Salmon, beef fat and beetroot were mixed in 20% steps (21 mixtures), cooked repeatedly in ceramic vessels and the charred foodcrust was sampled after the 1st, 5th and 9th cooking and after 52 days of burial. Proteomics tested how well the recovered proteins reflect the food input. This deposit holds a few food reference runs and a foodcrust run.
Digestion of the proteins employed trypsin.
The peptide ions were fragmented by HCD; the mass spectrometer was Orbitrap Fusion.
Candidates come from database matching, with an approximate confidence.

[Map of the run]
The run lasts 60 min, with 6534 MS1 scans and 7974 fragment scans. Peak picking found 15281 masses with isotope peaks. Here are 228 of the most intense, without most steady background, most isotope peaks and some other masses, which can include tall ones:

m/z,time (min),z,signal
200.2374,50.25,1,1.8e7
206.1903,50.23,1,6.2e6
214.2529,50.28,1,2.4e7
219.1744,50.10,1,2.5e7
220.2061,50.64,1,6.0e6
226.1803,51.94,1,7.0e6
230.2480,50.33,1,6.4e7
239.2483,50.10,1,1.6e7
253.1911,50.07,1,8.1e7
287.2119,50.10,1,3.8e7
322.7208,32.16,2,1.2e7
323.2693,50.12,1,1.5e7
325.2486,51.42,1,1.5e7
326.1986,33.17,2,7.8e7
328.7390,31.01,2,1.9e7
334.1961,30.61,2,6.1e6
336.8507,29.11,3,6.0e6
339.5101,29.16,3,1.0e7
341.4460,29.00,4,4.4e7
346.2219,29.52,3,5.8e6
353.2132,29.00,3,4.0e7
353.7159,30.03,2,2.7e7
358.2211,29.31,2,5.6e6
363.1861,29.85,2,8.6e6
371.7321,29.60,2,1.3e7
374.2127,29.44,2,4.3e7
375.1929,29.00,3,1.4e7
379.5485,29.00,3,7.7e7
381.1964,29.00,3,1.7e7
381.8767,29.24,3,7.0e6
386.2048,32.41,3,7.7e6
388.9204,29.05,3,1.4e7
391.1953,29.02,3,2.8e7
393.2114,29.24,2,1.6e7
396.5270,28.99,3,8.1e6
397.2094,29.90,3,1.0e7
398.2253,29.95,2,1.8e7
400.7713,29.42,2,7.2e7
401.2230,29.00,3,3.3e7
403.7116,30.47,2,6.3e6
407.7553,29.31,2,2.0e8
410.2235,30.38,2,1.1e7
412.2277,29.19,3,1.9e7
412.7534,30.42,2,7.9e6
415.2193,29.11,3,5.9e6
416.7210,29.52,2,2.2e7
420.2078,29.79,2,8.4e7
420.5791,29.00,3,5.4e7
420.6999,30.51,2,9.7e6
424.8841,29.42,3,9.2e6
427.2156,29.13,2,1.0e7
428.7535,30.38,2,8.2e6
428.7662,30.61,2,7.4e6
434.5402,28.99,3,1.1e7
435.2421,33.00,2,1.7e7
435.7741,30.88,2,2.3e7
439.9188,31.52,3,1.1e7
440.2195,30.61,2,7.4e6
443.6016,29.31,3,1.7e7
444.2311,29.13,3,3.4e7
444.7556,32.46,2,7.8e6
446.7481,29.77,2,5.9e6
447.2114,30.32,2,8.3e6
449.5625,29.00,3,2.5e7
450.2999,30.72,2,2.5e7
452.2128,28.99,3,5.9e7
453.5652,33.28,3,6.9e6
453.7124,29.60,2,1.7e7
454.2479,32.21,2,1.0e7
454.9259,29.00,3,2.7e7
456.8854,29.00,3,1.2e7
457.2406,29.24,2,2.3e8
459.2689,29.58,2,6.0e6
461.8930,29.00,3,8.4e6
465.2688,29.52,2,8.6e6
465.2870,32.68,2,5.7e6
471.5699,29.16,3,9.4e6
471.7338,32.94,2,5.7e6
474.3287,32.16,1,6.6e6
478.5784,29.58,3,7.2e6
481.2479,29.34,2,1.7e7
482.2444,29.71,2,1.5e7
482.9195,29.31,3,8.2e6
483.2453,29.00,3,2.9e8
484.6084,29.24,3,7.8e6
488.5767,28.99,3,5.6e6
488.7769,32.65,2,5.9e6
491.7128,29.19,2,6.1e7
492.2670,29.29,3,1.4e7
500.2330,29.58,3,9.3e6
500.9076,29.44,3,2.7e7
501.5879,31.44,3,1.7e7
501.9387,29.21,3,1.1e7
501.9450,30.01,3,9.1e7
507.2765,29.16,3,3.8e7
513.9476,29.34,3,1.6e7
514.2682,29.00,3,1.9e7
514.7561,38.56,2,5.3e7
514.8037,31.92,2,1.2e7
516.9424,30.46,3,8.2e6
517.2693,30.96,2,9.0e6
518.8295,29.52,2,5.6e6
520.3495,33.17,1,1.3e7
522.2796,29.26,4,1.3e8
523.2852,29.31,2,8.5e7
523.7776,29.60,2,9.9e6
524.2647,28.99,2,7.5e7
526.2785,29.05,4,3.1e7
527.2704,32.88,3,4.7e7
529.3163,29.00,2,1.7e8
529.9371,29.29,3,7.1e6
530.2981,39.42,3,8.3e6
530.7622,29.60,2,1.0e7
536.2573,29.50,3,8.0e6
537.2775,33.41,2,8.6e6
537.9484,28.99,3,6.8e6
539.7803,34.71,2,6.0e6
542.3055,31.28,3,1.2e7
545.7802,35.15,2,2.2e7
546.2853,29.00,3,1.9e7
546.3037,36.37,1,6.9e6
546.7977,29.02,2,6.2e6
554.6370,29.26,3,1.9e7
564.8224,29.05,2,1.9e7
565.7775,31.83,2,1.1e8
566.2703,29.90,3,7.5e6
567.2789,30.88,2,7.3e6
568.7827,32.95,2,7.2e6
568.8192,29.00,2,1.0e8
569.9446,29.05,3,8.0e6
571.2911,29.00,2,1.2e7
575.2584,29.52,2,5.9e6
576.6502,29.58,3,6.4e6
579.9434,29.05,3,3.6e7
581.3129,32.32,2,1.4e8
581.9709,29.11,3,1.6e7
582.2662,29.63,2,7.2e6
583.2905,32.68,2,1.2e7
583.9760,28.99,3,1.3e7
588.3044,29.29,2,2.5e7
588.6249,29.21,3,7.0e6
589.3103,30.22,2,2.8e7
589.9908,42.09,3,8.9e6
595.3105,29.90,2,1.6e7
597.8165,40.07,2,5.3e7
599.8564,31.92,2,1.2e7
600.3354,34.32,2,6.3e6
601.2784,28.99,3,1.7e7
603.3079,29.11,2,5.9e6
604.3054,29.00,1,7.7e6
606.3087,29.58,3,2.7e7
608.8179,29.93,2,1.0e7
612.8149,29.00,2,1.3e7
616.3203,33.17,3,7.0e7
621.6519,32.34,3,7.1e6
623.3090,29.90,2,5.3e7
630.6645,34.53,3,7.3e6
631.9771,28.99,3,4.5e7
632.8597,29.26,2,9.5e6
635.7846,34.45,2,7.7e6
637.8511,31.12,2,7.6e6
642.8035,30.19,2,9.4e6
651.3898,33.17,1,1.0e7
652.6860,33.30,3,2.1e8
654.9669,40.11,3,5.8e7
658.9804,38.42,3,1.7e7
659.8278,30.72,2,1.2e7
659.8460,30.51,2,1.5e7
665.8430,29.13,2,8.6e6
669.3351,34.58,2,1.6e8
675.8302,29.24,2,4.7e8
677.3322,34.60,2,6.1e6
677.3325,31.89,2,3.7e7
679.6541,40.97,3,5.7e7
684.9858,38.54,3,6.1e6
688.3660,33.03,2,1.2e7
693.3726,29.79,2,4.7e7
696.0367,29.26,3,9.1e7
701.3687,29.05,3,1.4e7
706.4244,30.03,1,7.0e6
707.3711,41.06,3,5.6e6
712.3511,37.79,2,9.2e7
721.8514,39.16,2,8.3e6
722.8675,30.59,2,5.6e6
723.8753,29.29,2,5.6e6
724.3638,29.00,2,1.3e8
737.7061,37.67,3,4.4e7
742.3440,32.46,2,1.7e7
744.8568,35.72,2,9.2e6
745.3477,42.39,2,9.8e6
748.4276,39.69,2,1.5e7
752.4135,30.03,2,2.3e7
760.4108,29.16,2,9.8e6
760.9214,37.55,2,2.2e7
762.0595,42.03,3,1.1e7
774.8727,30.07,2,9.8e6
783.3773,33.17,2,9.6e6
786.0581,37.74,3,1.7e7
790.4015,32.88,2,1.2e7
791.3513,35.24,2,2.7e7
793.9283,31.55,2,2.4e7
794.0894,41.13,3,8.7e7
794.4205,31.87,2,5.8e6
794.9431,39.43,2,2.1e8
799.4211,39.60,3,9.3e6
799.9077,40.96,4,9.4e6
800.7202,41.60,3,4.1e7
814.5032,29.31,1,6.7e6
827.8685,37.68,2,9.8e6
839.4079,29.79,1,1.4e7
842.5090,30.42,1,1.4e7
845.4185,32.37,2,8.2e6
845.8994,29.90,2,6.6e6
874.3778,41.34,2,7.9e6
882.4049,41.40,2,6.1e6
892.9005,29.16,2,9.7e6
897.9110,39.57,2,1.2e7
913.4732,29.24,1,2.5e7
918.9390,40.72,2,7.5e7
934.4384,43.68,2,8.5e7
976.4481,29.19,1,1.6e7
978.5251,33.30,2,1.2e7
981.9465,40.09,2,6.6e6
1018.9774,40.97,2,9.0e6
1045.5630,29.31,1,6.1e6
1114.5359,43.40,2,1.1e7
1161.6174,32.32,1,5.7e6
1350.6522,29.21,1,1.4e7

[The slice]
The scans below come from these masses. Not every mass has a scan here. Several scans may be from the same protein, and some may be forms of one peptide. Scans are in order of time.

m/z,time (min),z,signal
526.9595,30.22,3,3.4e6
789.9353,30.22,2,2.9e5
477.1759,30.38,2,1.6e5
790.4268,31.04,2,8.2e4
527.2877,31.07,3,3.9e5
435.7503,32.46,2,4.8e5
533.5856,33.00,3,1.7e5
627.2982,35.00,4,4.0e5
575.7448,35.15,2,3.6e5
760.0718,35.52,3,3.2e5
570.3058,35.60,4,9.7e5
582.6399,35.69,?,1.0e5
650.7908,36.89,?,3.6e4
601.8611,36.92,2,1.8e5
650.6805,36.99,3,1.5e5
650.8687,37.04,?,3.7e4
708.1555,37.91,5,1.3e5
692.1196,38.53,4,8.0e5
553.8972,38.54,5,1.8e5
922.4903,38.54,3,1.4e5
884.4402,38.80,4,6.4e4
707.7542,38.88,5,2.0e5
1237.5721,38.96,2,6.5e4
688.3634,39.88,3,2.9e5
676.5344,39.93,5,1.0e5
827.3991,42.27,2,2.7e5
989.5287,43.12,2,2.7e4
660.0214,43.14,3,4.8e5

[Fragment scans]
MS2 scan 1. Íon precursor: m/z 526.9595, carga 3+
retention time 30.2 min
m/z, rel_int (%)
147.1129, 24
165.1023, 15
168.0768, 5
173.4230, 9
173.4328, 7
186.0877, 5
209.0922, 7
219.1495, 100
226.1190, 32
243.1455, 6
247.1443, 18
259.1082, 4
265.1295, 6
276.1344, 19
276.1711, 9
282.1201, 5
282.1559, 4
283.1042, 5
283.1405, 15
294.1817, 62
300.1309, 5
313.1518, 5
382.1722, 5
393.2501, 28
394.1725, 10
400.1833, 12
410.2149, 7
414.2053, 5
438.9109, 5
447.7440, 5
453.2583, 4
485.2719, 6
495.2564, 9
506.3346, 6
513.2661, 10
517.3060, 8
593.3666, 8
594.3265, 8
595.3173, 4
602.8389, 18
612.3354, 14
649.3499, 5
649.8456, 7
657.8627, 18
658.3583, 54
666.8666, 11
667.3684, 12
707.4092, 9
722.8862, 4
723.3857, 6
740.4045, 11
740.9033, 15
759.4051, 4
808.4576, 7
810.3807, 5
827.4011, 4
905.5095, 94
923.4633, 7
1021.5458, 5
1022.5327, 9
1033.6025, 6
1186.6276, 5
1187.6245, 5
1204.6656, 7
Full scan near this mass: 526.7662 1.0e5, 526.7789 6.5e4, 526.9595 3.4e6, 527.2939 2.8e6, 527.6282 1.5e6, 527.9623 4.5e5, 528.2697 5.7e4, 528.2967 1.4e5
Marked peaks: 147.1129 y1, 294.1817 y2, 393.2501 y3, 506.3346 y4, 593.3666 y5, 707.4092 y6, 808.4576 y7, 905.5095 y8, 453.2583 y8^2+, 1033.6025 y9, 517.3060 y9^2+, 1204.6656 y11, 602.8389 y11^2+, 666.8666 y12^2+, 740.4045 y13^2+, 247.1443 b2, 1186.6276 b11, 276.1711 y2-H2O, 594.3265 y11-NH3^2+, 657.8627 y12-H2O^2+, 658.3583 y12-NH3^2+, 219.1495 a2, 186.0877 internal-QG, 243.1455 internal-NK, 276.1344 internal-FQ, 300.1309 internal-QGN, 313.1518 internal-PTN, 400.1833 internal-PTNS, 513.2661 internal-PTNSI, 612.3354 internal-PTNSIV, 667.3684 y12^2+ 13C, 740.9033 y13^2+ 13C, 1187.6245 b11 13C
Candidates, best first:
#1 VFQGNKPTNSIVFK	99%
From: Glucose-6-phosphate isomerase (LOC106587569, A0A1S3PV75, Salmo salar)

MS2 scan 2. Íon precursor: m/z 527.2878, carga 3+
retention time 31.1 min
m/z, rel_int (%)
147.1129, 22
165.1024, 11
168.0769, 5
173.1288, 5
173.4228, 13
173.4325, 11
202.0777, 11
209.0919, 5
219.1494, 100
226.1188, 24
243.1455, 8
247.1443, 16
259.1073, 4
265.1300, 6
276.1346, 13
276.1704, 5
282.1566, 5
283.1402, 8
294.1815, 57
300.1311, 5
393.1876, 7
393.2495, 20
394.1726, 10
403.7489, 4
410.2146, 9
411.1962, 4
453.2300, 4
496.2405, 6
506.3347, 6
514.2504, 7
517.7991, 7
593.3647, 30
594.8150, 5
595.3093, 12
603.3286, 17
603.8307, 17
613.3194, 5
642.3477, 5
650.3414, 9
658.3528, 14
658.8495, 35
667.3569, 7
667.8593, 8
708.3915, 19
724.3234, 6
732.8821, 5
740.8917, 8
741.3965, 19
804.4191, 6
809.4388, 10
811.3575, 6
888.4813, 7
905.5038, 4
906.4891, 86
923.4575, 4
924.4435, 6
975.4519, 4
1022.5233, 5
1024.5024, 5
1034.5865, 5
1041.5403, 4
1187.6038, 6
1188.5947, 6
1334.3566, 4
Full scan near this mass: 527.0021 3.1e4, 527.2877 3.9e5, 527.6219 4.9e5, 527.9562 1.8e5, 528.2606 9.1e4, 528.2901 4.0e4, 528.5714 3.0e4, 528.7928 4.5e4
Against scan 1, this peptide measures about 0.98 Da heavier. Recurring here: that scan's b2, y1, y2, y3, y4 and y5. Shifted by that mass: that scan's b11 to 1187.6038, y6 to 708.3915, y7 to 809.4388, y8 to 906.4891, y9 to 1034.5865.
Marked peaks: 147.1129 y1, 294.1815 y2, 393.2495 y3, 506.3347 y4, 593.3647 y5, 708.3915 y6, 809.4388 y7, 906.4891 y8, 1034.5865 y9, 517.7991 y9^2+, 603.3286 y11^2+, 667.3569 y12^2+, 740.8917 y13^2+, 247.1443 b2, 1187.6038 b11, 276.1704 y2-H2O, 888.4813 y8-H2O, 594.8150 y11-NH3^2+, 658.3528 y12-H2O^2+, 658.8495 y12-NH3^2+, 219.1494 a2, 243.1455 internal-NK, 276.1346 internal-FQ, 300.1311 internal-QGN, 514.2504 internal-PTN[Deamidated]SI, 613.3194 internal-PTN[Deamidated]SIV, 603.8307 y11^2+ 13C, 667.8593 y12^2+ 13C
Candidates, best first:
#1 VFQGNKPTN[Deamidated]SIVFK	99%
From: Glucose-6-phosphate isomerase (LOC106587569, A0A1S3PV75, Salmo salar)

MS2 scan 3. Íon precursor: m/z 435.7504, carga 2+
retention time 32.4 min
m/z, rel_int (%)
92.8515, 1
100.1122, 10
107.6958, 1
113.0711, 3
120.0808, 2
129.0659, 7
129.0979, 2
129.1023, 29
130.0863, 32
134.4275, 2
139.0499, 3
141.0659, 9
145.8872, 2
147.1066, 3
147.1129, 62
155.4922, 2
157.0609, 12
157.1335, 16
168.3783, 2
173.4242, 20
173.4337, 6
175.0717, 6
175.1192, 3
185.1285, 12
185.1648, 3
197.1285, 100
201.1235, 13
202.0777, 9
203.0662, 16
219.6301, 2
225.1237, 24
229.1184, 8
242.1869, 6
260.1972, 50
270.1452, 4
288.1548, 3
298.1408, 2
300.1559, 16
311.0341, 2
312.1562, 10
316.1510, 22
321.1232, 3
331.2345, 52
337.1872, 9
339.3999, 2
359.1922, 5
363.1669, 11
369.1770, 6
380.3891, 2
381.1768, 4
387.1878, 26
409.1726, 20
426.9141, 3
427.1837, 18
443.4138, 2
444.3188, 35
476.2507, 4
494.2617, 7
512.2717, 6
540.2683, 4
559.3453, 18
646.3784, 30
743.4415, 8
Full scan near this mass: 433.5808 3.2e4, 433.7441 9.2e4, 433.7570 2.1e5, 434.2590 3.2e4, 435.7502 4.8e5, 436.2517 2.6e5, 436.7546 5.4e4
Marked peaks: 147.1129 y1, 260.1972 y2, 444.3188 y4, 559.3453 y5, 646.3784 y6, 225.1237 b2, 312.1562 b3, 427.1837 b4, 129.1023 y1-H2O, 130.0863 y1-NH3, 242.1869 y2-H2O, 409.1726 b4-H2O, 197.1285 a2, 157.1335 internal-AI-CO, 175.0717 internal-SD-CO, 185.1285 internal-AI, 201.1235 internal-LS, 203.0662 internal-SD, 298.1408 internal-LSD-H2O, 300.1559 internal-DAI, 316.1510 internal-LSD, 387.1878 internal-LSDA
Candidates, best first:
#1 [Gln->pyro-Glu]-QLSDAIIK	25%
#2 [Gln->pyro-Glu]-QISDALIK	25%
#3 [Gln->pyro-Glu]-QLSDALLK	25%
These differ only by I and L, which have the same mass.
From: Nesprin-1 isoform X2 (syne1b, A0ABM3F8I2, Salmo salar), if the peptide is right

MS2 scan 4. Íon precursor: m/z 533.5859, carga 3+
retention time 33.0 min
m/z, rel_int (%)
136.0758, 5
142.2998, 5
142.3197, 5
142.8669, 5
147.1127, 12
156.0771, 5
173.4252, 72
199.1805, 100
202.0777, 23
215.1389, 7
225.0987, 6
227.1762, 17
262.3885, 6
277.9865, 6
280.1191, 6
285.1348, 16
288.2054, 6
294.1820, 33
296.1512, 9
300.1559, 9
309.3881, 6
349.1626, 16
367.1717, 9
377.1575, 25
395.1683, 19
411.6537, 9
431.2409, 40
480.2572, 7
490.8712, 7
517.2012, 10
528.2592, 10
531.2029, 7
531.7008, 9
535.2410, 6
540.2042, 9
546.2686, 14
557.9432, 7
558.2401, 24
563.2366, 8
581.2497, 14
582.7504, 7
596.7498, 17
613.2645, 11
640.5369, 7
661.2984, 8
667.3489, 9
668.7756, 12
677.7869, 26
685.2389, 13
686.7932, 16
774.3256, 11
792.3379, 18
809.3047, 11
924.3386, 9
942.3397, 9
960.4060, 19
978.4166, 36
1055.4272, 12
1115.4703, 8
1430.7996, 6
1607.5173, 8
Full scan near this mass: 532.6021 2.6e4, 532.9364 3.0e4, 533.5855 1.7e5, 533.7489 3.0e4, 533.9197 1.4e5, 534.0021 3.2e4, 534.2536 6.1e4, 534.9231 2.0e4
Marked peaks: 147.1127 y1, 294.1820 y2, 431.2409 y3, 546.2686 y4, 661.2984 y5, 792.3379 y6, 978.4166 y7, 1115.4703 y8, 558.2401 y8^2+, 686.7932 y11^2+, 227.1762 b2, 528.2592 y4-H2O, 774.3256 y6-H2O, 960.4060 y7-H2O, 613.2645 y10-H2O^2+, 677.7869 y11-H2O^2+, 199.1805 a2, 285.1348 internal-HF, 300.1559 internal-LEG, 395.1683 internal-EGAH
Candidates, best first:
#1 LLEGAHWMDN[Deamidated]HFK	99%
From: Glucose-6-phosphate isomerase (LOC106587569, A0A1S3PV75, Salmo salar)

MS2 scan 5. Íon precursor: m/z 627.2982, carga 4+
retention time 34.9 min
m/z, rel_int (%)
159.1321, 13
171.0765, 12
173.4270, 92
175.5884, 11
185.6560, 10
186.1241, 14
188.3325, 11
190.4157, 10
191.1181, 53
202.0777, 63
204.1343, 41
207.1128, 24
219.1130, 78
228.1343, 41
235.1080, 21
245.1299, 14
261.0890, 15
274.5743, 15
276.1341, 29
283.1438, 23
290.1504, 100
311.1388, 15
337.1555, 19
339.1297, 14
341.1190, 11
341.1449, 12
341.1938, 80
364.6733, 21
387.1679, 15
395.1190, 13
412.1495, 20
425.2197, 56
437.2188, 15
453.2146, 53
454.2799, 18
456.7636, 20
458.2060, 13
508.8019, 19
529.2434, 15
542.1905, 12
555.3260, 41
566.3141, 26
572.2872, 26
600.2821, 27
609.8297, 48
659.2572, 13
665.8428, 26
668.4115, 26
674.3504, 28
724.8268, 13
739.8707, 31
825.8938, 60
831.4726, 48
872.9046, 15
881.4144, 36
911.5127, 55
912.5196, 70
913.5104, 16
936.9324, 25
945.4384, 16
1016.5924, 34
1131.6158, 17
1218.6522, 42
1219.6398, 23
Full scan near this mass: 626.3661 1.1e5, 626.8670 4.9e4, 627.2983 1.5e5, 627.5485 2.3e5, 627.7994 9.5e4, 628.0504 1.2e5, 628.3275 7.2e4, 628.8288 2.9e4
Marked peaks: 204.1343 y2, 341.1938 y3, 454.2799 y4, 555.3260 y5, 668.4115 y6, 831.4726 y7, 1016.5924 y9, 508.8019 y9^2+, 1131.6158 y10, 566.3141 y10^2+, 1218.6522 y11, 609.8297 y11^2+, 674.3504 y12^2+, 739.8707 y13^2+, 825.8938 y15^2+, 219.1130 b2, 290.1504 b3, 453.2146 b4, 600.2821 b5, 186.1241 y2-H2O, 665.8428 y12-NH3^2+, 881.4144 y16-NH3^2+, 945.4384 y17-NH3^2+, 191.1181 a2, 425.2197 a4, 572.2872 a5, 207.1128 internal-AY-CO, 235.1080 internal-AY, 261.0890 internal-ME, 276.1341 internal-FQ, 283.1438 internal-YF-CO, 311.1388 internal-YF
Candidates, best first:
#1 FAAYFQQGDMESN[Deamidated]GKYITIHGK	99%
From: Glucose-6-phosphate isomerase (LOC106587569, A0A1S3PV75, Salmo salar)

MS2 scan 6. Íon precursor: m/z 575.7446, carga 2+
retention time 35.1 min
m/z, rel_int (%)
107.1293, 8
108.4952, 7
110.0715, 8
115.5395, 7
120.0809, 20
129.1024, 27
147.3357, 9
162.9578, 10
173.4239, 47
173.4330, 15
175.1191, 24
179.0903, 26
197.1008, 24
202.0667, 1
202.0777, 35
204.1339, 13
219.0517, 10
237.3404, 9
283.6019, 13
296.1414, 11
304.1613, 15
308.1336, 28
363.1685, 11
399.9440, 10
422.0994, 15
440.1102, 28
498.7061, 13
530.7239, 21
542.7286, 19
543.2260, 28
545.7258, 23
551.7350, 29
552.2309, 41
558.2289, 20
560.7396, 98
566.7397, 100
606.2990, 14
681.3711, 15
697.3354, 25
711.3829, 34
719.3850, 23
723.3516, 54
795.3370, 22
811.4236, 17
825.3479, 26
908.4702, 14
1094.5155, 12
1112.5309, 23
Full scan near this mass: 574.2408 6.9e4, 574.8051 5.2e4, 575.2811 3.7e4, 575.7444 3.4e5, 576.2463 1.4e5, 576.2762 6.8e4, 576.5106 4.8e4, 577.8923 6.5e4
Marked peaks: none
Candidates, best first: unknown

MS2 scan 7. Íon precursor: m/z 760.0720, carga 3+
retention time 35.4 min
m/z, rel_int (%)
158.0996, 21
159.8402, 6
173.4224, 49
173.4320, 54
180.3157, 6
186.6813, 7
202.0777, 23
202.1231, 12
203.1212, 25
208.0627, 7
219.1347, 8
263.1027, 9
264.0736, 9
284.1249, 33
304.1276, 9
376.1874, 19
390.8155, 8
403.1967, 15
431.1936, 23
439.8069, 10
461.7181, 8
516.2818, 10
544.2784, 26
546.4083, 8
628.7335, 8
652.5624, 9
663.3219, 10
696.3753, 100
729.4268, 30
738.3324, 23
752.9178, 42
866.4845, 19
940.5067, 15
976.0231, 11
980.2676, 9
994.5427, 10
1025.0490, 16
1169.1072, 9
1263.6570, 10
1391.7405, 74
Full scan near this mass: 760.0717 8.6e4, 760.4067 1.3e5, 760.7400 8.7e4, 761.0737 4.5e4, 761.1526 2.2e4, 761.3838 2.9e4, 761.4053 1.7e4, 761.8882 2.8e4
Marked peaks: 729.4268 y6, 866.4845 y7, 994.5427 y8, 1391.7405 y12, 696.3753 y12^2+, 752.9178 y13^2+, 940.5067 y16^2+, 976.0231 y17^2+, 203.1212 a2, 263.1027 internal-DF, 284.1249 internal-PAD, 376.1874 internal-DFL, 431.1936 internal-PADF, 544.2784 internal-PADFL, 663.3219 internal-PAQTQH
Candidates, best first:
#1 MVPADFLIPAQTQHPIRESK	90%
From: Glucose-6-phosphate isomerase (LOC106587569, A0A1S3PV75, Salmo salar)

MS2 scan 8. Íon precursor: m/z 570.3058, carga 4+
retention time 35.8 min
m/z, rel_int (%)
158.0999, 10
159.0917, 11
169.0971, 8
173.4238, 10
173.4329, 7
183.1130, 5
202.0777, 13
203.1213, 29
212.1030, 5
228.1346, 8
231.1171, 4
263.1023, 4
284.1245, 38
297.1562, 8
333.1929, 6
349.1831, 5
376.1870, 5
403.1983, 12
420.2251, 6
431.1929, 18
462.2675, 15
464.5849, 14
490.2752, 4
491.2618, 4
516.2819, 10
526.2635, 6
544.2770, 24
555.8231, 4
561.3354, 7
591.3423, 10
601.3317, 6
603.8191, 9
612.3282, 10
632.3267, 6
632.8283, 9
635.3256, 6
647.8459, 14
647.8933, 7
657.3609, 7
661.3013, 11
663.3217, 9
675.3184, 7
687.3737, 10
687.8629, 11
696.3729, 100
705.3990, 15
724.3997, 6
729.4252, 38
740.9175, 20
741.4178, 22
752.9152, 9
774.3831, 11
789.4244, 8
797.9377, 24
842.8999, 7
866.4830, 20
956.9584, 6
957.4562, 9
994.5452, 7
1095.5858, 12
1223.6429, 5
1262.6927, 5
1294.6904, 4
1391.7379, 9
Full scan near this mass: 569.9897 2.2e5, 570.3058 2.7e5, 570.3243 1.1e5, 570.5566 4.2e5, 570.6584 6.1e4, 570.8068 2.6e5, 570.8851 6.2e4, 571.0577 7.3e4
The same neutral mass as scan 7, at another charge and at about the same time. The peaks in common include that scan's y6, y7, y8, y12, y12^2+ and y13^2+.
Marked peaks: 729.4252 y6, 866.4830 y7, 994.5452 y8, 1095.5858 y9, 1223.6429 y10, 612.3282 y10^2+, 1294.6904 y11, 647.8459 y11^2+, 1391.7379 y12, 696.3729 y12^2+, 464.5849 y12^3+, 752.9152 y13^2+, 231.1171 b2, 661.3013 b6, 774.3831 b7, 603.8191 y10-NH3^2+, 687.3737 y12-H2O^2+, 687.8629 y12-NH3^2+, 203.1213 a2, 169.0971 internal-PA, 263.1023 internal-DF, 284.1245 internal-PAD, 297.1562 internal-PAQ, 376.1870 internal-DFL, 431.1929 internal-PADF, 526.2635 internal-PAQTQ, 544.2770 internal-PADFL, 657.3609 internal-PADFLI, 663.3217 internal-PAQTQH
Candidates, best first:
#1 MVPADFLIPAQTQHPIRESK	99%
From: Glucose-6-phosphate isomerase (LOC106587569, A0A1S3PV75, Salmo salar)

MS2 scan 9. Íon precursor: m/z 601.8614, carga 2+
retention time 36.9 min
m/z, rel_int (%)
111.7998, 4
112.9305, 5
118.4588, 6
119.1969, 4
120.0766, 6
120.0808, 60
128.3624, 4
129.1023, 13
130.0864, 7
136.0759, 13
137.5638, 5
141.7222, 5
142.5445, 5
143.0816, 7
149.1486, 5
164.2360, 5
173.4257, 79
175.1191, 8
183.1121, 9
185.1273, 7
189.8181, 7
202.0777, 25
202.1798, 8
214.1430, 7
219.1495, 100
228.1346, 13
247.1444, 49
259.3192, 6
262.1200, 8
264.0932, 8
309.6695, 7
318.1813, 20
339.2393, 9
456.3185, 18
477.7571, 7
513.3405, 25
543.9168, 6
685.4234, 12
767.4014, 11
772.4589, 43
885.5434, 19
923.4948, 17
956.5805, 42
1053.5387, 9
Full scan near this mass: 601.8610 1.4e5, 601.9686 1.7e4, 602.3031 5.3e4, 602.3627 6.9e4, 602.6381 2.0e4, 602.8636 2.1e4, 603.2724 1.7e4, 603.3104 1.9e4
Marked peaks: 456.3185 y4, 513.3405 y5, 685.4234 y7, 772.4589 y8, 885.5434 y9, 956.5805 y10, 247.1444 b2, 318.1813 b3, 129.1023 y1-H2O, 130.0864 y1-NH3, 219.1495 a2, 185.1273 internal-AL, 120.0808 immonium F
Candidates, best first:
#1 FVALSTAGPLVK	99%
From: Glucose-6-phosphate isomerase (LOC106587569, A0A1S3PV75, Salmo salar)

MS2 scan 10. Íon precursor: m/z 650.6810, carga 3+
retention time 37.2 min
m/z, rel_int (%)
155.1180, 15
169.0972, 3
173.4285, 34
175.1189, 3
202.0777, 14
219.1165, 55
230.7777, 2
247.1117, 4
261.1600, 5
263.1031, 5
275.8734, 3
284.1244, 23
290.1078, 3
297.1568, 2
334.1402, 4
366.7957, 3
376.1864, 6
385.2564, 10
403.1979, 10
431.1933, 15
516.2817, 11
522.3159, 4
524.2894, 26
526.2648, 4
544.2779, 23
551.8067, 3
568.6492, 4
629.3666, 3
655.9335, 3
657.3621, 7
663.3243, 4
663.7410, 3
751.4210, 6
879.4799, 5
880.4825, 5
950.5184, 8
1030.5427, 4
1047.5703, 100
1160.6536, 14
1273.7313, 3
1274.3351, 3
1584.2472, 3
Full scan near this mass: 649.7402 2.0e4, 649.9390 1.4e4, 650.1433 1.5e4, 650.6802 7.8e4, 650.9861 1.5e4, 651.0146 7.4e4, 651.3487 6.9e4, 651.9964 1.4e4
Marked peaks: 175.1189 y1, 385.2564 y3, 522.3159 y4, 751.4210 y6, 879.4799 y7, 950.5184 y8, 1047.5703 y9, 524.2894 y9^2+, 1160.6536 y10, 1273.7313 y11, 568.6492 y15^3+, 247.1117 b2, 1030.5427 y9-NH3, 219.1165 a2, 169.0972 internal-PA, 261.1600 internal-FL, 263.1031 internal-DF, 284.1244 internal-PAD, 297.1568 internal-PAQ, 334.1402 internal-ADF, 376.1864 internal-DFL, 431.1933 internal-PADF, 526.2648 internal-PAQTQ, 544.2779 internal-PADFL, 657.3621 internal-PADFLI, 663.3243 internal-PAQTQH, 880.4825 y7 13C
Candidates, best first:
#1 M[Oxidation]VPADFLIPAQTQHPIR	99%
From: Glucose-6-phosphate isomerase (LOC106587569, A0A1S3PV75, Salmo salar)

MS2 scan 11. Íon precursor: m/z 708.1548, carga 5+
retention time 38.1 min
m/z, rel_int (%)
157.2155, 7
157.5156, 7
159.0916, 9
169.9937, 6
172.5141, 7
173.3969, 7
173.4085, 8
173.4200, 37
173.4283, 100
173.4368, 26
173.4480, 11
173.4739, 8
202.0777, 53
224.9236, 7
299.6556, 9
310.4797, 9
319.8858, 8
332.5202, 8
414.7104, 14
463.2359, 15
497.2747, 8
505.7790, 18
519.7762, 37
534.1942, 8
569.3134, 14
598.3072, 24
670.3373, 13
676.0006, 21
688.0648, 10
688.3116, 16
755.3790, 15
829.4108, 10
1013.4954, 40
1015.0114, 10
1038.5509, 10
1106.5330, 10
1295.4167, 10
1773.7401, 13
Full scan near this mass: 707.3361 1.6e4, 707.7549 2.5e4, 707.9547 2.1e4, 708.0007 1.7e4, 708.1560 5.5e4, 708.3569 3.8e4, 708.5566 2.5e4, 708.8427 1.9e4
Marked peaks: 598.3072 y5, 299.6556 y5^2+, 1013.4954 y18^2+, 676.0006 y18^3+, 1106.5330 y20^2+, 670.3373 b5, 414.7104 b7^2+, 463.2359 b8^2+, 1038.5509 b9, 519.7762 b9^2+, 569.3134 b10^2+, 755.3790 b13^2+, 159.0916 immonium W
Candidates, best first:
#1 RVNYHTGPIVWGEPGTN[Deamidated]GQHAFYQLIHQGTR selected as M+2	80%
#2 RVNYHTGPIVWGEPGTNGQ[Deamidated]HAFYQLIHQGTR selected as M+2	5%
From: Glucose-6-phosphate isomerase (LOC106587569, A0A1S3PV75, Salmo salar)

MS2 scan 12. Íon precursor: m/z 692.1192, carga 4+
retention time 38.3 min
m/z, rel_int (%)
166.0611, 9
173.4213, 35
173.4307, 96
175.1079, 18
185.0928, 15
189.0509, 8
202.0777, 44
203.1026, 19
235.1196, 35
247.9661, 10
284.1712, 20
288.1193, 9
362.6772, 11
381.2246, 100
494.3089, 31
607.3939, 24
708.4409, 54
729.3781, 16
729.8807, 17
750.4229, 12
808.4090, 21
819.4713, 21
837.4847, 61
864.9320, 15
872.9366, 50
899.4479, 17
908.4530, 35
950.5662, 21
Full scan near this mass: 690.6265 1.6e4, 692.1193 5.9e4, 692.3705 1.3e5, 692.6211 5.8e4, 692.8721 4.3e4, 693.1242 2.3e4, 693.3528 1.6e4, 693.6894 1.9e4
Marked peaks: 284.1712 y2, 381.2246 y3, 494.3089 y4, 607.3939 y5, 708.4409 y6, 837.4847 y7, 950.5662 y8, 203.1026 b2, 729.3781 b14^2+, 808.4090 b16^2+, 872.9366 b17^2+, 908.4530 b18^2+, 819.4713 y7-H2O, 185.0928 b2-H2O, 899.4479 b8-H2O, 175.1079 a2, 235.1196 internal-PH, 288.1193 internal-TGE, 729.8807 b14^2+ 13C
Candidates, best first:
#1 TTEEAKKELEAGGLTGEALETILPHK	90%
From: Glucose-6-phosphate isomerase (LOC106587569, A0A1S3PV75, Salmo salar)

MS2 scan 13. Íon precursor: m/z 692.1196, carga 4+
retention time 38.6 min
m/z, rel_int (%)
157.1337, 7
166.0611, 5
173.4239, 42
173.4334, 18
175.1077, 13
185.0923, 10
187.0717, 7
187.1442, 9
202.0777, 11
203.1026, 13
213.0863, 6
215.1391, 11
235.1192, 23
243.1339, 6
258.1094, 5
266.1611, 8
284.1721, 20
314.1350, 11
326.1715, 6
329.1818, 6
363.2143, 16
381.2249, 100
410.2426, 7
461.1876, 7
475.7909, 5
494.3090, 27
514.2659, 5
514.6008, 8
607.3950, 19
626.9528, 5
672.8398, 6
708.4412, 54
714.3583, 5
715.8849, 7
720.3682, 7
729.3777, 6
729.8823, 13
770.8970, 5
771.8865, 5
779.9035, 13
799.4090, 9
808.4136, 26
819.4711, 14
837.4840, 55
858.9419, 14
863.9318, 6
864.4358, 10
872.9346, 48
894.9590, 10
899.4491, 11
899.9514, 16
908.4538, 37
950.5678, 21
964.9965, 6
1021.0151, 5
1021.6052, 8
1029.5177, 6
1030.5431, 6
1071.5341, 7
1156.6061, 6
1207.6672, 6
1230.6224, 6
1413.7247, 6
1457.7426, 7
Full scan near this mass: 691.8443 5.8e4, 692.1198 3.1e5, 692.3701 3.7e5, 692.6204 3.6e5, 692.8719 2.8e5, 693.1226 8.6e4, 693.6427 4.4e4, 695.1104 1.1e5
Same precursor as scan 12 and at about the same time. Recurring here: scan 12's b18^2+, y2, y3, y4, y5, y6, y7 and y8.
Marked peaks: 284.1721 y2, 381.2249 y3, 494.3090 y4, 607.3950 y5, 708.4412 y6, 837.4840 y7, 950.5678 y8, 475.7909 y8^2+, 1021.6052 y9, 1207.6672 y11, 203.1026 b2, 461.1876 b4, 1030.5431 b9, 1230.6224 b11, 672.8398 b13^2+, 1457.7426 b14, 729.3777 b14^2+, 779.9035 b15^2+, 808.4136 b16^2+, 872.9346 b17^2+, 908.4538 b18^2+, 964.9965 b19^2+, 1029.5177 b20^2+, 720.3682 b21^3+, 266.1611 y2-H2O, 363.2143 y3-H2O, 819.4711 y7-H2O, 410.2426 y7-H2O^2+, 185.0923 b2-H2O, 314.1350 b3-H2O, 899.4491 b8-H2O, 770.8970 b15-H2O^2+, 799.4090 b16-H2O^2+, 863.9318 b17-H2O^2+, 1071.5341 b21-NH3^2+, 175.1077 a2, 187.0717 internal-GE, 187.1442 internal-LT-CO, 215.1391 internal-LT, 235.1192 internal-PH, 243.1339 internal-EL, 258.1094 internal-EAG, 329.1818 internal-EAK, 864.4358 b17-H2O^2+ 13C
Candidates, best first:
#1 TTEEAKKELEAGGLTGEALETILPHK	99%
From: Glucose-6-phosphate isomerase (LOC106587569, A0A1S3PV75, Salmo salar)

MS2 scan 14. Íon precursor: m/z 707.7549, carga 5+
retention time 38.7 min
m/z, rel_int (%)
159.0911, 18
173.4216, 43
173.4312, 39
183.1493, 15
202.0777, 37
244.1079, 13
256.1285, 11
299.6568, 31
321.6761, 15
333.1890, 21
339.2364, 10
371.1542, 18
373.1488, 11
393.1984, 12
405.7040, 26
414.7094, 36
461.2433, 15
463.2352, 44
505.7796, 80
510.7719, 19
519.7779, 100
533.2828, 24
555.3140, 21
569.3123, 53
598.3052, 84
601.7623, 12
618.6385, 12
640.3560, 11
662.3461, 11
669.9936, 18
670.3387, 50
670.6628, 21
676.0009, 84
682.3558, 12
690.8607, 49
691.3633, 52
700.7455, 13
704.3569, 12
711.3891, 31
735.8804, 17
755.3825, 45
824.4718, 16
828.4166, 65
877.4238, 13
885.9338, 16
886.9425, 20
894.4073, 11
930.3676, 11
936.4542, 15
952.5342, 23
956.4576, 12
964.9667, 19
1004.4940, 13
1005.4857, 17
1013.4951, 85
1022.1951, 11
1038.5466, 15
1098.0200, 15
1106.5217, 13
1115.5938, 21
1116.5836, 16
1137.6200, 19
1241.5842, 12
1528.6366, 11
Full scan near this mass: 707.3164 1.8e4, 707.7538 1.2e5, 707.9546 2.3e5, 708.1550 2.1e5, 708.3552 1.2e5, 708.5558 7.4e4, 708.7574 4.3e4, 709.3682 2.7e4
Marked peaks: 333.1890 y3, 461.2433 y4, 598.3052 y5, 299.6568 y5^2+, 711.3891 y6, 824.4718 y7, 952.5342 y8, 1115.5938 y9, 735.8804 y12^2+, 885.9338 y15^2+, 936.4542 y16^2+, 964.9667 y17^2+, 1013.4951 y18^2+, 676.0009 y18^3+, 1106.5217 y20^2+, 533.2828 b4, 670.3387 b5, 828.4166 b7, 414.7094 b7^2+, 463.2352 b8^2+, 1038.5466 b9, 519.7779 b9^2+, 1137.6200 b10, 569.3123 b10^2+, 662.3461 b11^2+, 690.8607 b12^2+, 755.3825 b13^2+, 877.4238 y15-NH3^2+, 956.4576 y17-NH3^2+, 1004.4940 y18-H2O^2+, 1098.0200 y20-NH3^2+, 405.7040 b7-H2O^2+, 510.7719 b9-H2O^2+, 682.3558 b12-NH3^2+, 704.3569 precursor-NH3^5+, 244.1079 internal-WG, 256.1285 internal-TGP, 371.1542 internal-PGTN[Deamidated], 373.1488 internal-WGE, 159.0911 immonium W, 691.3633 b12^2+ 13C
Candidates, best first:
#1 RVNYHTGPIVWGEPGTN[Deamidated]GQHAFYQLIHQGTR	85%
#2 RVNYHTGPIVWGEPGTNGQ[Deamidated]HAFYQLIHQGTR	10%
The fragments leave the site open.
From: Glucose-6-phosphate isomerase (LOC106587569, A0A1S3PV75, Salmo salar)

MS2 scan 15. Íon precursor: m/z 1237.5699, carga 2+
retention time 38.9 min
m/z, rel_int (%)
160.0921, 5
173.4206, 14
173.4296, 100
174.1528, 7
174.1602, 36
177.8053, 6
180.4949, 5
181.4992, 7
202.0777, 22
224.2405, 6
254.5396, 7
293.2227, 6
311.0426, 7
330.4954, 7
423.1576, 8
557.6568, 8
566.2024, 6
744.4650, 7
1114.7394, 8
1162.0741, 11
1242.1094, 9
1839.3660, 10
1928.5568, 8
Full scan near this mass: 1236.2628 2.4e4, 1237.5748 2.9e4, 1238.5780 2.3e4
Marked peaks: none
Candidates, best first: no peptide assigned

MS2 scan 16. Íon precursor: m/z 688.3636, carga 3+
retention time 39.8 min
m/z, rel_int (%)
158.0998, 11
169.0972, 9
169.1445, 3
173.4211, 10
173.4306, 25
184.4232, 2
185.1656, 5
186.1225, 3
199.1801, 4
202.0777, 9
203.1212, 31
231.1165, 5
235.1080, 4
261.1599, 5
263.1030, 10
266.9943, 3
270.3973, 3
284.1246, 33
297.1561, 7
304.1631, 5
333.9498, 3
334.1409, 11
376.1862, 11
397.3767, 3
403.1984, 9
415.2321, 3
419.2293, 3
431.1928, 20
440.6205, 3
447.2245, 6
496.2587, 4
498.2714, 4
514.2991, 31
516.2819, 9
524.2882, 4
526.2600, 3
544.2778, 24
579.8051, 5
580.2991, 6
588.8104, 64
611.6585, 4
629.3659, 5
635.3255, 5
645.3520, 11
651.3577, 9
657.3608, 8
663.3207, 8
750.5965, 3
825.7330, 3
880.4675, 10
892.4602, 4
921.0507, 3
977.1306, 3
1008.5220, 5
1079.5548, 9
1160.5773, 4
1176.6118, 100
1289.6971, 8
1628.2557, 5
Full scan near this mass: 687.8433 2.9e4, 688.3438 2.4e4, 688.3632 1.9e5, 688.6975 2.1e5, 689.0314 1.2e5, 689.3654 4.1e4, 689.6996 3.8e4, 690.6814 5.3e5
Relative to scan 8, the neutral mass is about 215.13 Da lighter. Recurring here: scan 8's b2. Shifted by that mass: that scan's y6 to 514.2991 (y4 here), y7 to 651.3577 (y5 here), y9 to 880.4675 (y7 here), y10 to 1008.5220 (y8 here), y11 to 1079.5548 (y9 here).
Marked peaks: 304.1631 y2, 514.2991 y4, 651.3577 y5, 880.4675 y7, 1008.5220 y8, 1079.5548 y9, 1176.6118 y10, 588.8104 y10^2+, 1289.6971 y11, 645.3520 y11^2+, 611.6585 y16^3+, 231.1165 b2, 579.8051 y10-H2O^2+, 580.2991 y10-NH3^2+, 203.1212 a2, 169.0972 internal-PA, 235.1080 internal-DF-CO, 261.1599 internal-FL, 263.1030 internal-DF, 284.1246 internal-PAD, 297.1561 internal-PAQ, 334.1409 internal-ADF, 376.1862 internal-DFL, 431.1928 internal-PADF, 447.2245 internal-ADFL, 526.2600 internal-PAQTQ, 544.2778 internal-PADFL, 657.3608 internal-PADFLI, 663.3207 internal-PAQTQH
Candidates, best first:
#1 MVPADFLIPAQTQHPIRE	99%
From: Glucose-6-phosphate isomerase (LOC106587569, A0A1S3PV75, Salmo salar)

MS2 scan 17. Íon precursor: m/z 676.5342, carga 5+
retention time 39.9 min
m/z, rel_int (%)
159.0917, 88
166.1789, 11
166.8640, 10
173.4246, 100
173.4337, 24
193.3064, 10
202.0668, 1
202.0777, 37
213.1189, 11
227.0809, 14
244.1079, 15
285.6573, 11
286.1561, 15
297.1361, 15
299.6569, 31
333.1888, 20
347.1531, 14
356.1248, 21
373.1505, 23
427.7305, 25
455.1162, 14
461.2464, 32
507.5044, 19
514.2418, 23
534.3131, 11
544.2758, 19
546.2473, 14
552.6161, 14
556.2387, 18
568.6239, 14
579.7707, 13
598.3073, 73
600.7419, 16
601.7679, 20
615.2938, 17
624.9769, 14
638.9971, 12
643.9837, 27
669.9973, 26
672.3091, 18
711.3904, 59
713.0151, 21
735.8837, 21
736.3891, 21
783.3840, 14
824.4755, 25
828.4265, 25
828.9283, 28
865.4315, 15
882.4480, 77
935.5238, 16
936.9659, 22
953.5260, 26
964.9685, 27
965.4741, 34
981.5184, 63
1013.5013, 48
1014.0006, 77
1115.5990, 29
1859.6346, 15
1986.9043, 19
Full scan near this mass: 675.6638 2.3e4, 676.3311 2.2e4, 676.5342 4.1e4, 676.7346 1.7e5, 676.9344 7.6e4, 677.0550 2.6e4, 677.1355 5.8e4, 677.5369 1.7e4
Against scan 14, the neutral mass is about 156.10 Da lighter. Recurring here: that scan's y5, y5^2+, y6, y7, y9, y12^2+, y17^2+ and y18^2+. Shifted by that mass: that scan's b5 to 514.2418 (b4 here), b7 to 672.3091 (b6 here), b9 to 882.4480 (b8 here), b10 to 981.5184 (b9 here).
Marked peaks: 333.1888 y3, 461.2464 y4, 598.3073 y5, 299.6569 y5^2+, 711.3904 y6, 824.4755 y7, 1115.5990 y9, 735.8837 y12^2+, 828.4265 y14^2+, 552.6161 y14^3+, 964.9685 y17^2+, 1013.5013 y18^2+, 514.2418 b4, 615.2938 b5, 672.3091 b6, 882.4480 b8, 981.5184 b9, 953.5260 a9, 244.1079 internal-WG, 286.1561 internal-VW, 373.1505 internal-WGE, 556.2387 internal-PGTN[Deamidated]GQ, 159.0917 immonium W, 736.3891 y12^2+ 13C, 828.9283 y14^2+ 13C, 965.4741 y17^2+ 13C, 1014.0006 y18^2+ 13C
Candidates, best first:
#1 VNYHTGPIVWGEPGTN[Deamidated]GQHAFYQLIHQGTR	98%
From: Glucose-6-phosphate isomerase (LOC106587569, A0A1S3PV75, Salmo salar)

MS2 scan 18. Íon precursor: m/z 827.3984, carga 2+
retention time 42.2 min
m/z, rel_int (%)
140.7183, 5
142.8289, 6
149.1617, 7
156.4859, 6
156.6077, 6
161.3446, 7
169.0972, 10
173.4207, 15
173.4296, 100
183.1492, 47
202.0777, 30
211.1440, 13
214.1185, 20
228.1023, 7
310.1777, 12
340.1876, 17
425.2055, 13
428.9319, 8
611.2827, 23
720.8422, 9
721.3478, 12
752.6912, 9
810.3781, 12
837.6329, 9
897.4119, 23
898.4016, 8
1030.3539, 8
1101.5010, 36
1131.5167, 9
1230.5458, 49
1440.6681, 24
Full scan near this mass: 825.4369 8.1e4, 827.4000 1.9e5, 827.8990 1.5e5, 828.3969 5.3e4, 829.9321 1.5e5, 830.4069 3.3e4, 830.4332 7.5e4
Marked peaks: 310.1777 y2, 425.2055 y3, 611.2827 y4, 810.3781 y6, 897.4119 y7, 1101.5010 y9, 1230.5458 y10, 1440.6681 y12, 720.8422 y12^2+, 214.1185 b2, 340.1876 internal-PIE, 721.3478 y12^2+ 13C
Candidates, best first:
#1 VNPIEGFSAQWDYK	99%
From: Cytochrome c oxidase subunit 4 (LOC106572114, A0A1S3ME36, Salmo salar)

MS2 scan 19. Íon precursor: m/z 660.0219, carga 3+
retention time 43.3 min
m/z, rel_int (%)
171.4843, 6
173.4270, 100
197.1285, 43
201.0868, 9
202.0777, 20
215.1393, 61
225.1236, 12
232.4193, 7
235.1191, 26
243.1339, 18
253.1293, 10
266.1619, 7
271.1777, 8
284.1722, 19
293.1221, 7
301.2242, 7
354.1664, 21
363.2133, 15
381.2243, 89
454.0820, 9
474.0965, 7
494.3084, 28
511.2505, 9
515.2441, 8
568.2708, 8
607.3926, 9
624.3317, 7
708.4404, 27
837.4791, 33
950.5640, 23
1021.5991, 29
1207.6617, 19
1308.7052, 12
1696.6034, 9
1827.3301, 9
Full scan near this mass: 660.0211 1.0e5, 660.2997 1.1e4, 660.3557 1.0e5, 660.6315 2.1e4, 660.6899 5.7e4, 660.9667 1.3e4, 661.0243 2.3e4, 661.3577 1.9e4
Against scan 12, the neutral mass is about 787.40 Da lighter. Shared peaks include scan 12's y2, y3, y4, y5, y6, y7 and y8.
Marked peaks: 284.1722 y2, 381.2243 y3, 494.3084 y4, 607.3926 y5, 708.4404 y6, 837.4791 y7, 950.5640 y8, 1021.5991 y9, 1207.6617 y11, 1308.7052 y12, 243.1339 b2, 266.1619 y2-H2O, 363.2133 y3-H2O, 225.1236 b2-H2O, 354.1664 b3-H2O, 215.1393 a2, 201.0868 internal-EA, 235.1191 internal-PH
Candidates, best first:
#1 ELEAGGLTGEALETILPHK	99%
From: Glucose-6-phosphate isomerase (LOC106587569, A0A1S3PV75, Salmo salar)

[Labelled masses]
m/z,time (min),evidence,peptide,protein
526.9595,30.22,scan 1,VFQGNKPTNSIVFK,Glucose-6-phosphate isomerase (A0A1S3PV75)
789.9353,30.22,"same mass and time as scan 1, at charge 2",VFQGNKPTNSIVFK,Glucose-6-phosphate isomerase (A0A1S3PV75)
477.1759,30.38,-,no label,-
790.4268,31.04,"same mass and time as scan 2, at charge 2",VFQGNKPTN[Deamidated]SIVFK,Glucose-6-phosphate isomerase (A0A1S3PV75)
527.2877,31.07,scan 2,VFQGNKPTN[Deamidated]SIVFK,Glucose-6-phosphate isomerase (A0A1S3PV75)
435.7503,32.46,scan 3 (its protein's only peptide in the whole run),[Gln->pyro-Glu]-QLSDAIIK (only a guess),"syne1b, if the peptide is right (rests on one peptide)"
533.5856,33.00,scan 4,LLEGAHWMDN[Deamidated]HFK,Glucose-6-phosphate isomerase (A0A1S3PV75)
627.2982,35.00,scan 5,FAAYFQQGDMESN[Deamidated]GKYITIHGK,Glucose-6-phosphate isomerase (A0A1S3PV75)
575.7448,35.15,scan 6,no label,-
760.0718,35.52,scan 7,MVPADFLIPAQTQHPIRESK,Glucose-6-phosphate isomerase (A0A1S3PV75)
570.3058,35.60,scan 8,MVPADFLIPAQTQHPIRESK,Glucose-6-phosphate isomerase (A0A1S3PV75)
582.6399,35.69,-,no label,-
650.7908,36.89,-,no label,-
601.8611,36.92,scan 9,FVALSTAGPLVK,Glucose-6-phosphate isomerase (A0A1S3PV75)
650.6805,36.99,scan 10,M[Oxidation]VPADFLIPAQTQHPIR,Glucose-6-phosphate isomerase (A0A1S3PV75)
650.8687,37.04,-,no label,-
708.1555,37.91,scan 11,RVNYHTGPIVWGEPGTN[Deamidated]GQHAFYQLIHQGTR selected as M+2 (uncertain),Glucose-6-phosphate isomerase (A0A1S3PV75)
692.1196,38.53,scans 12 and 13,TTEEAKKELEAGGLTGEALETILPHK,Glucose-6-phosphate isomerase (A0A1S3PV75)
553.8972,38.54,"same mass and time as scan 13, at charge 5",TTEEAKKELEAGGLTGEALETILPHK,Glucose-6-phosphate isomerase (A0A1S3PV75)
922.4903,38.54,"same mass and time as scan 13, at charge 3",TTEEAKKELEAGGLTGEALETILPHK,Glucose-6-phosphate isomerase (A0A1S3PV75)
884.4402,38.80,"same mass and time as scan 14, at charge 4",RVNYHTGPIVWGEPGTN[Deamidated]GQHAFYQLIHQGTR (site uncertain),Glucose-6-phosphate isomerase (A0A1S3PV75)
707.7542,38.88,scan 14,RVNYHTGPIVWGEPGTN[Deamidated]GQHAFYQLIHQGTR (site uncertain),Glucose-6-phosphate isomerase (A0A1S3PV75)
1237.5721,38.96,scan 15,no label,-
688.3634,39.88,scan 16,MVPADFLIPAQTQHPIRE,Glucose-6-phosphate isomerase (A0A1S3PV75)
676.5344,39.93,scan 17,VNYHTGPIVWGEPGTN[Deamidated]GQHAFYQLIHQGTR,Glucose-6-phosphate isomerase (A0A1S3PV75)
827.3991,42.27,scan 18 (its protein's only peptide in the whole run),VNPIEGFSAQWDYK,Cytochrome c oxidase subunit 4 (A0A1S3ME36) (rests on one peptide)
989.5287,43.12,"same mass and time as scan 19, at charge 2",ELEAGGLTGEALETILPHK,Glucose-6-phosphate isomerase (A0A1S3PV75)
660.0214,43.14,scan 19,ELEAGGLTGEALETILPHK,Glucose-6-phosphate isomerase (A0A1S3PV75)

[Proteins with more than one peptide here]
- Scans 1, 2, 4, 5, 7, 8, 9, 10, 11, 12, 13, 14, 16, 17 and 19: 11 peptides of Glucose-6-phosphate isomerase (LOC106587569, A0A1S3PV75, Salmo salar). These scans cover residues 242-253, 295-307, 347-419 and 440-479 of its 553 residues.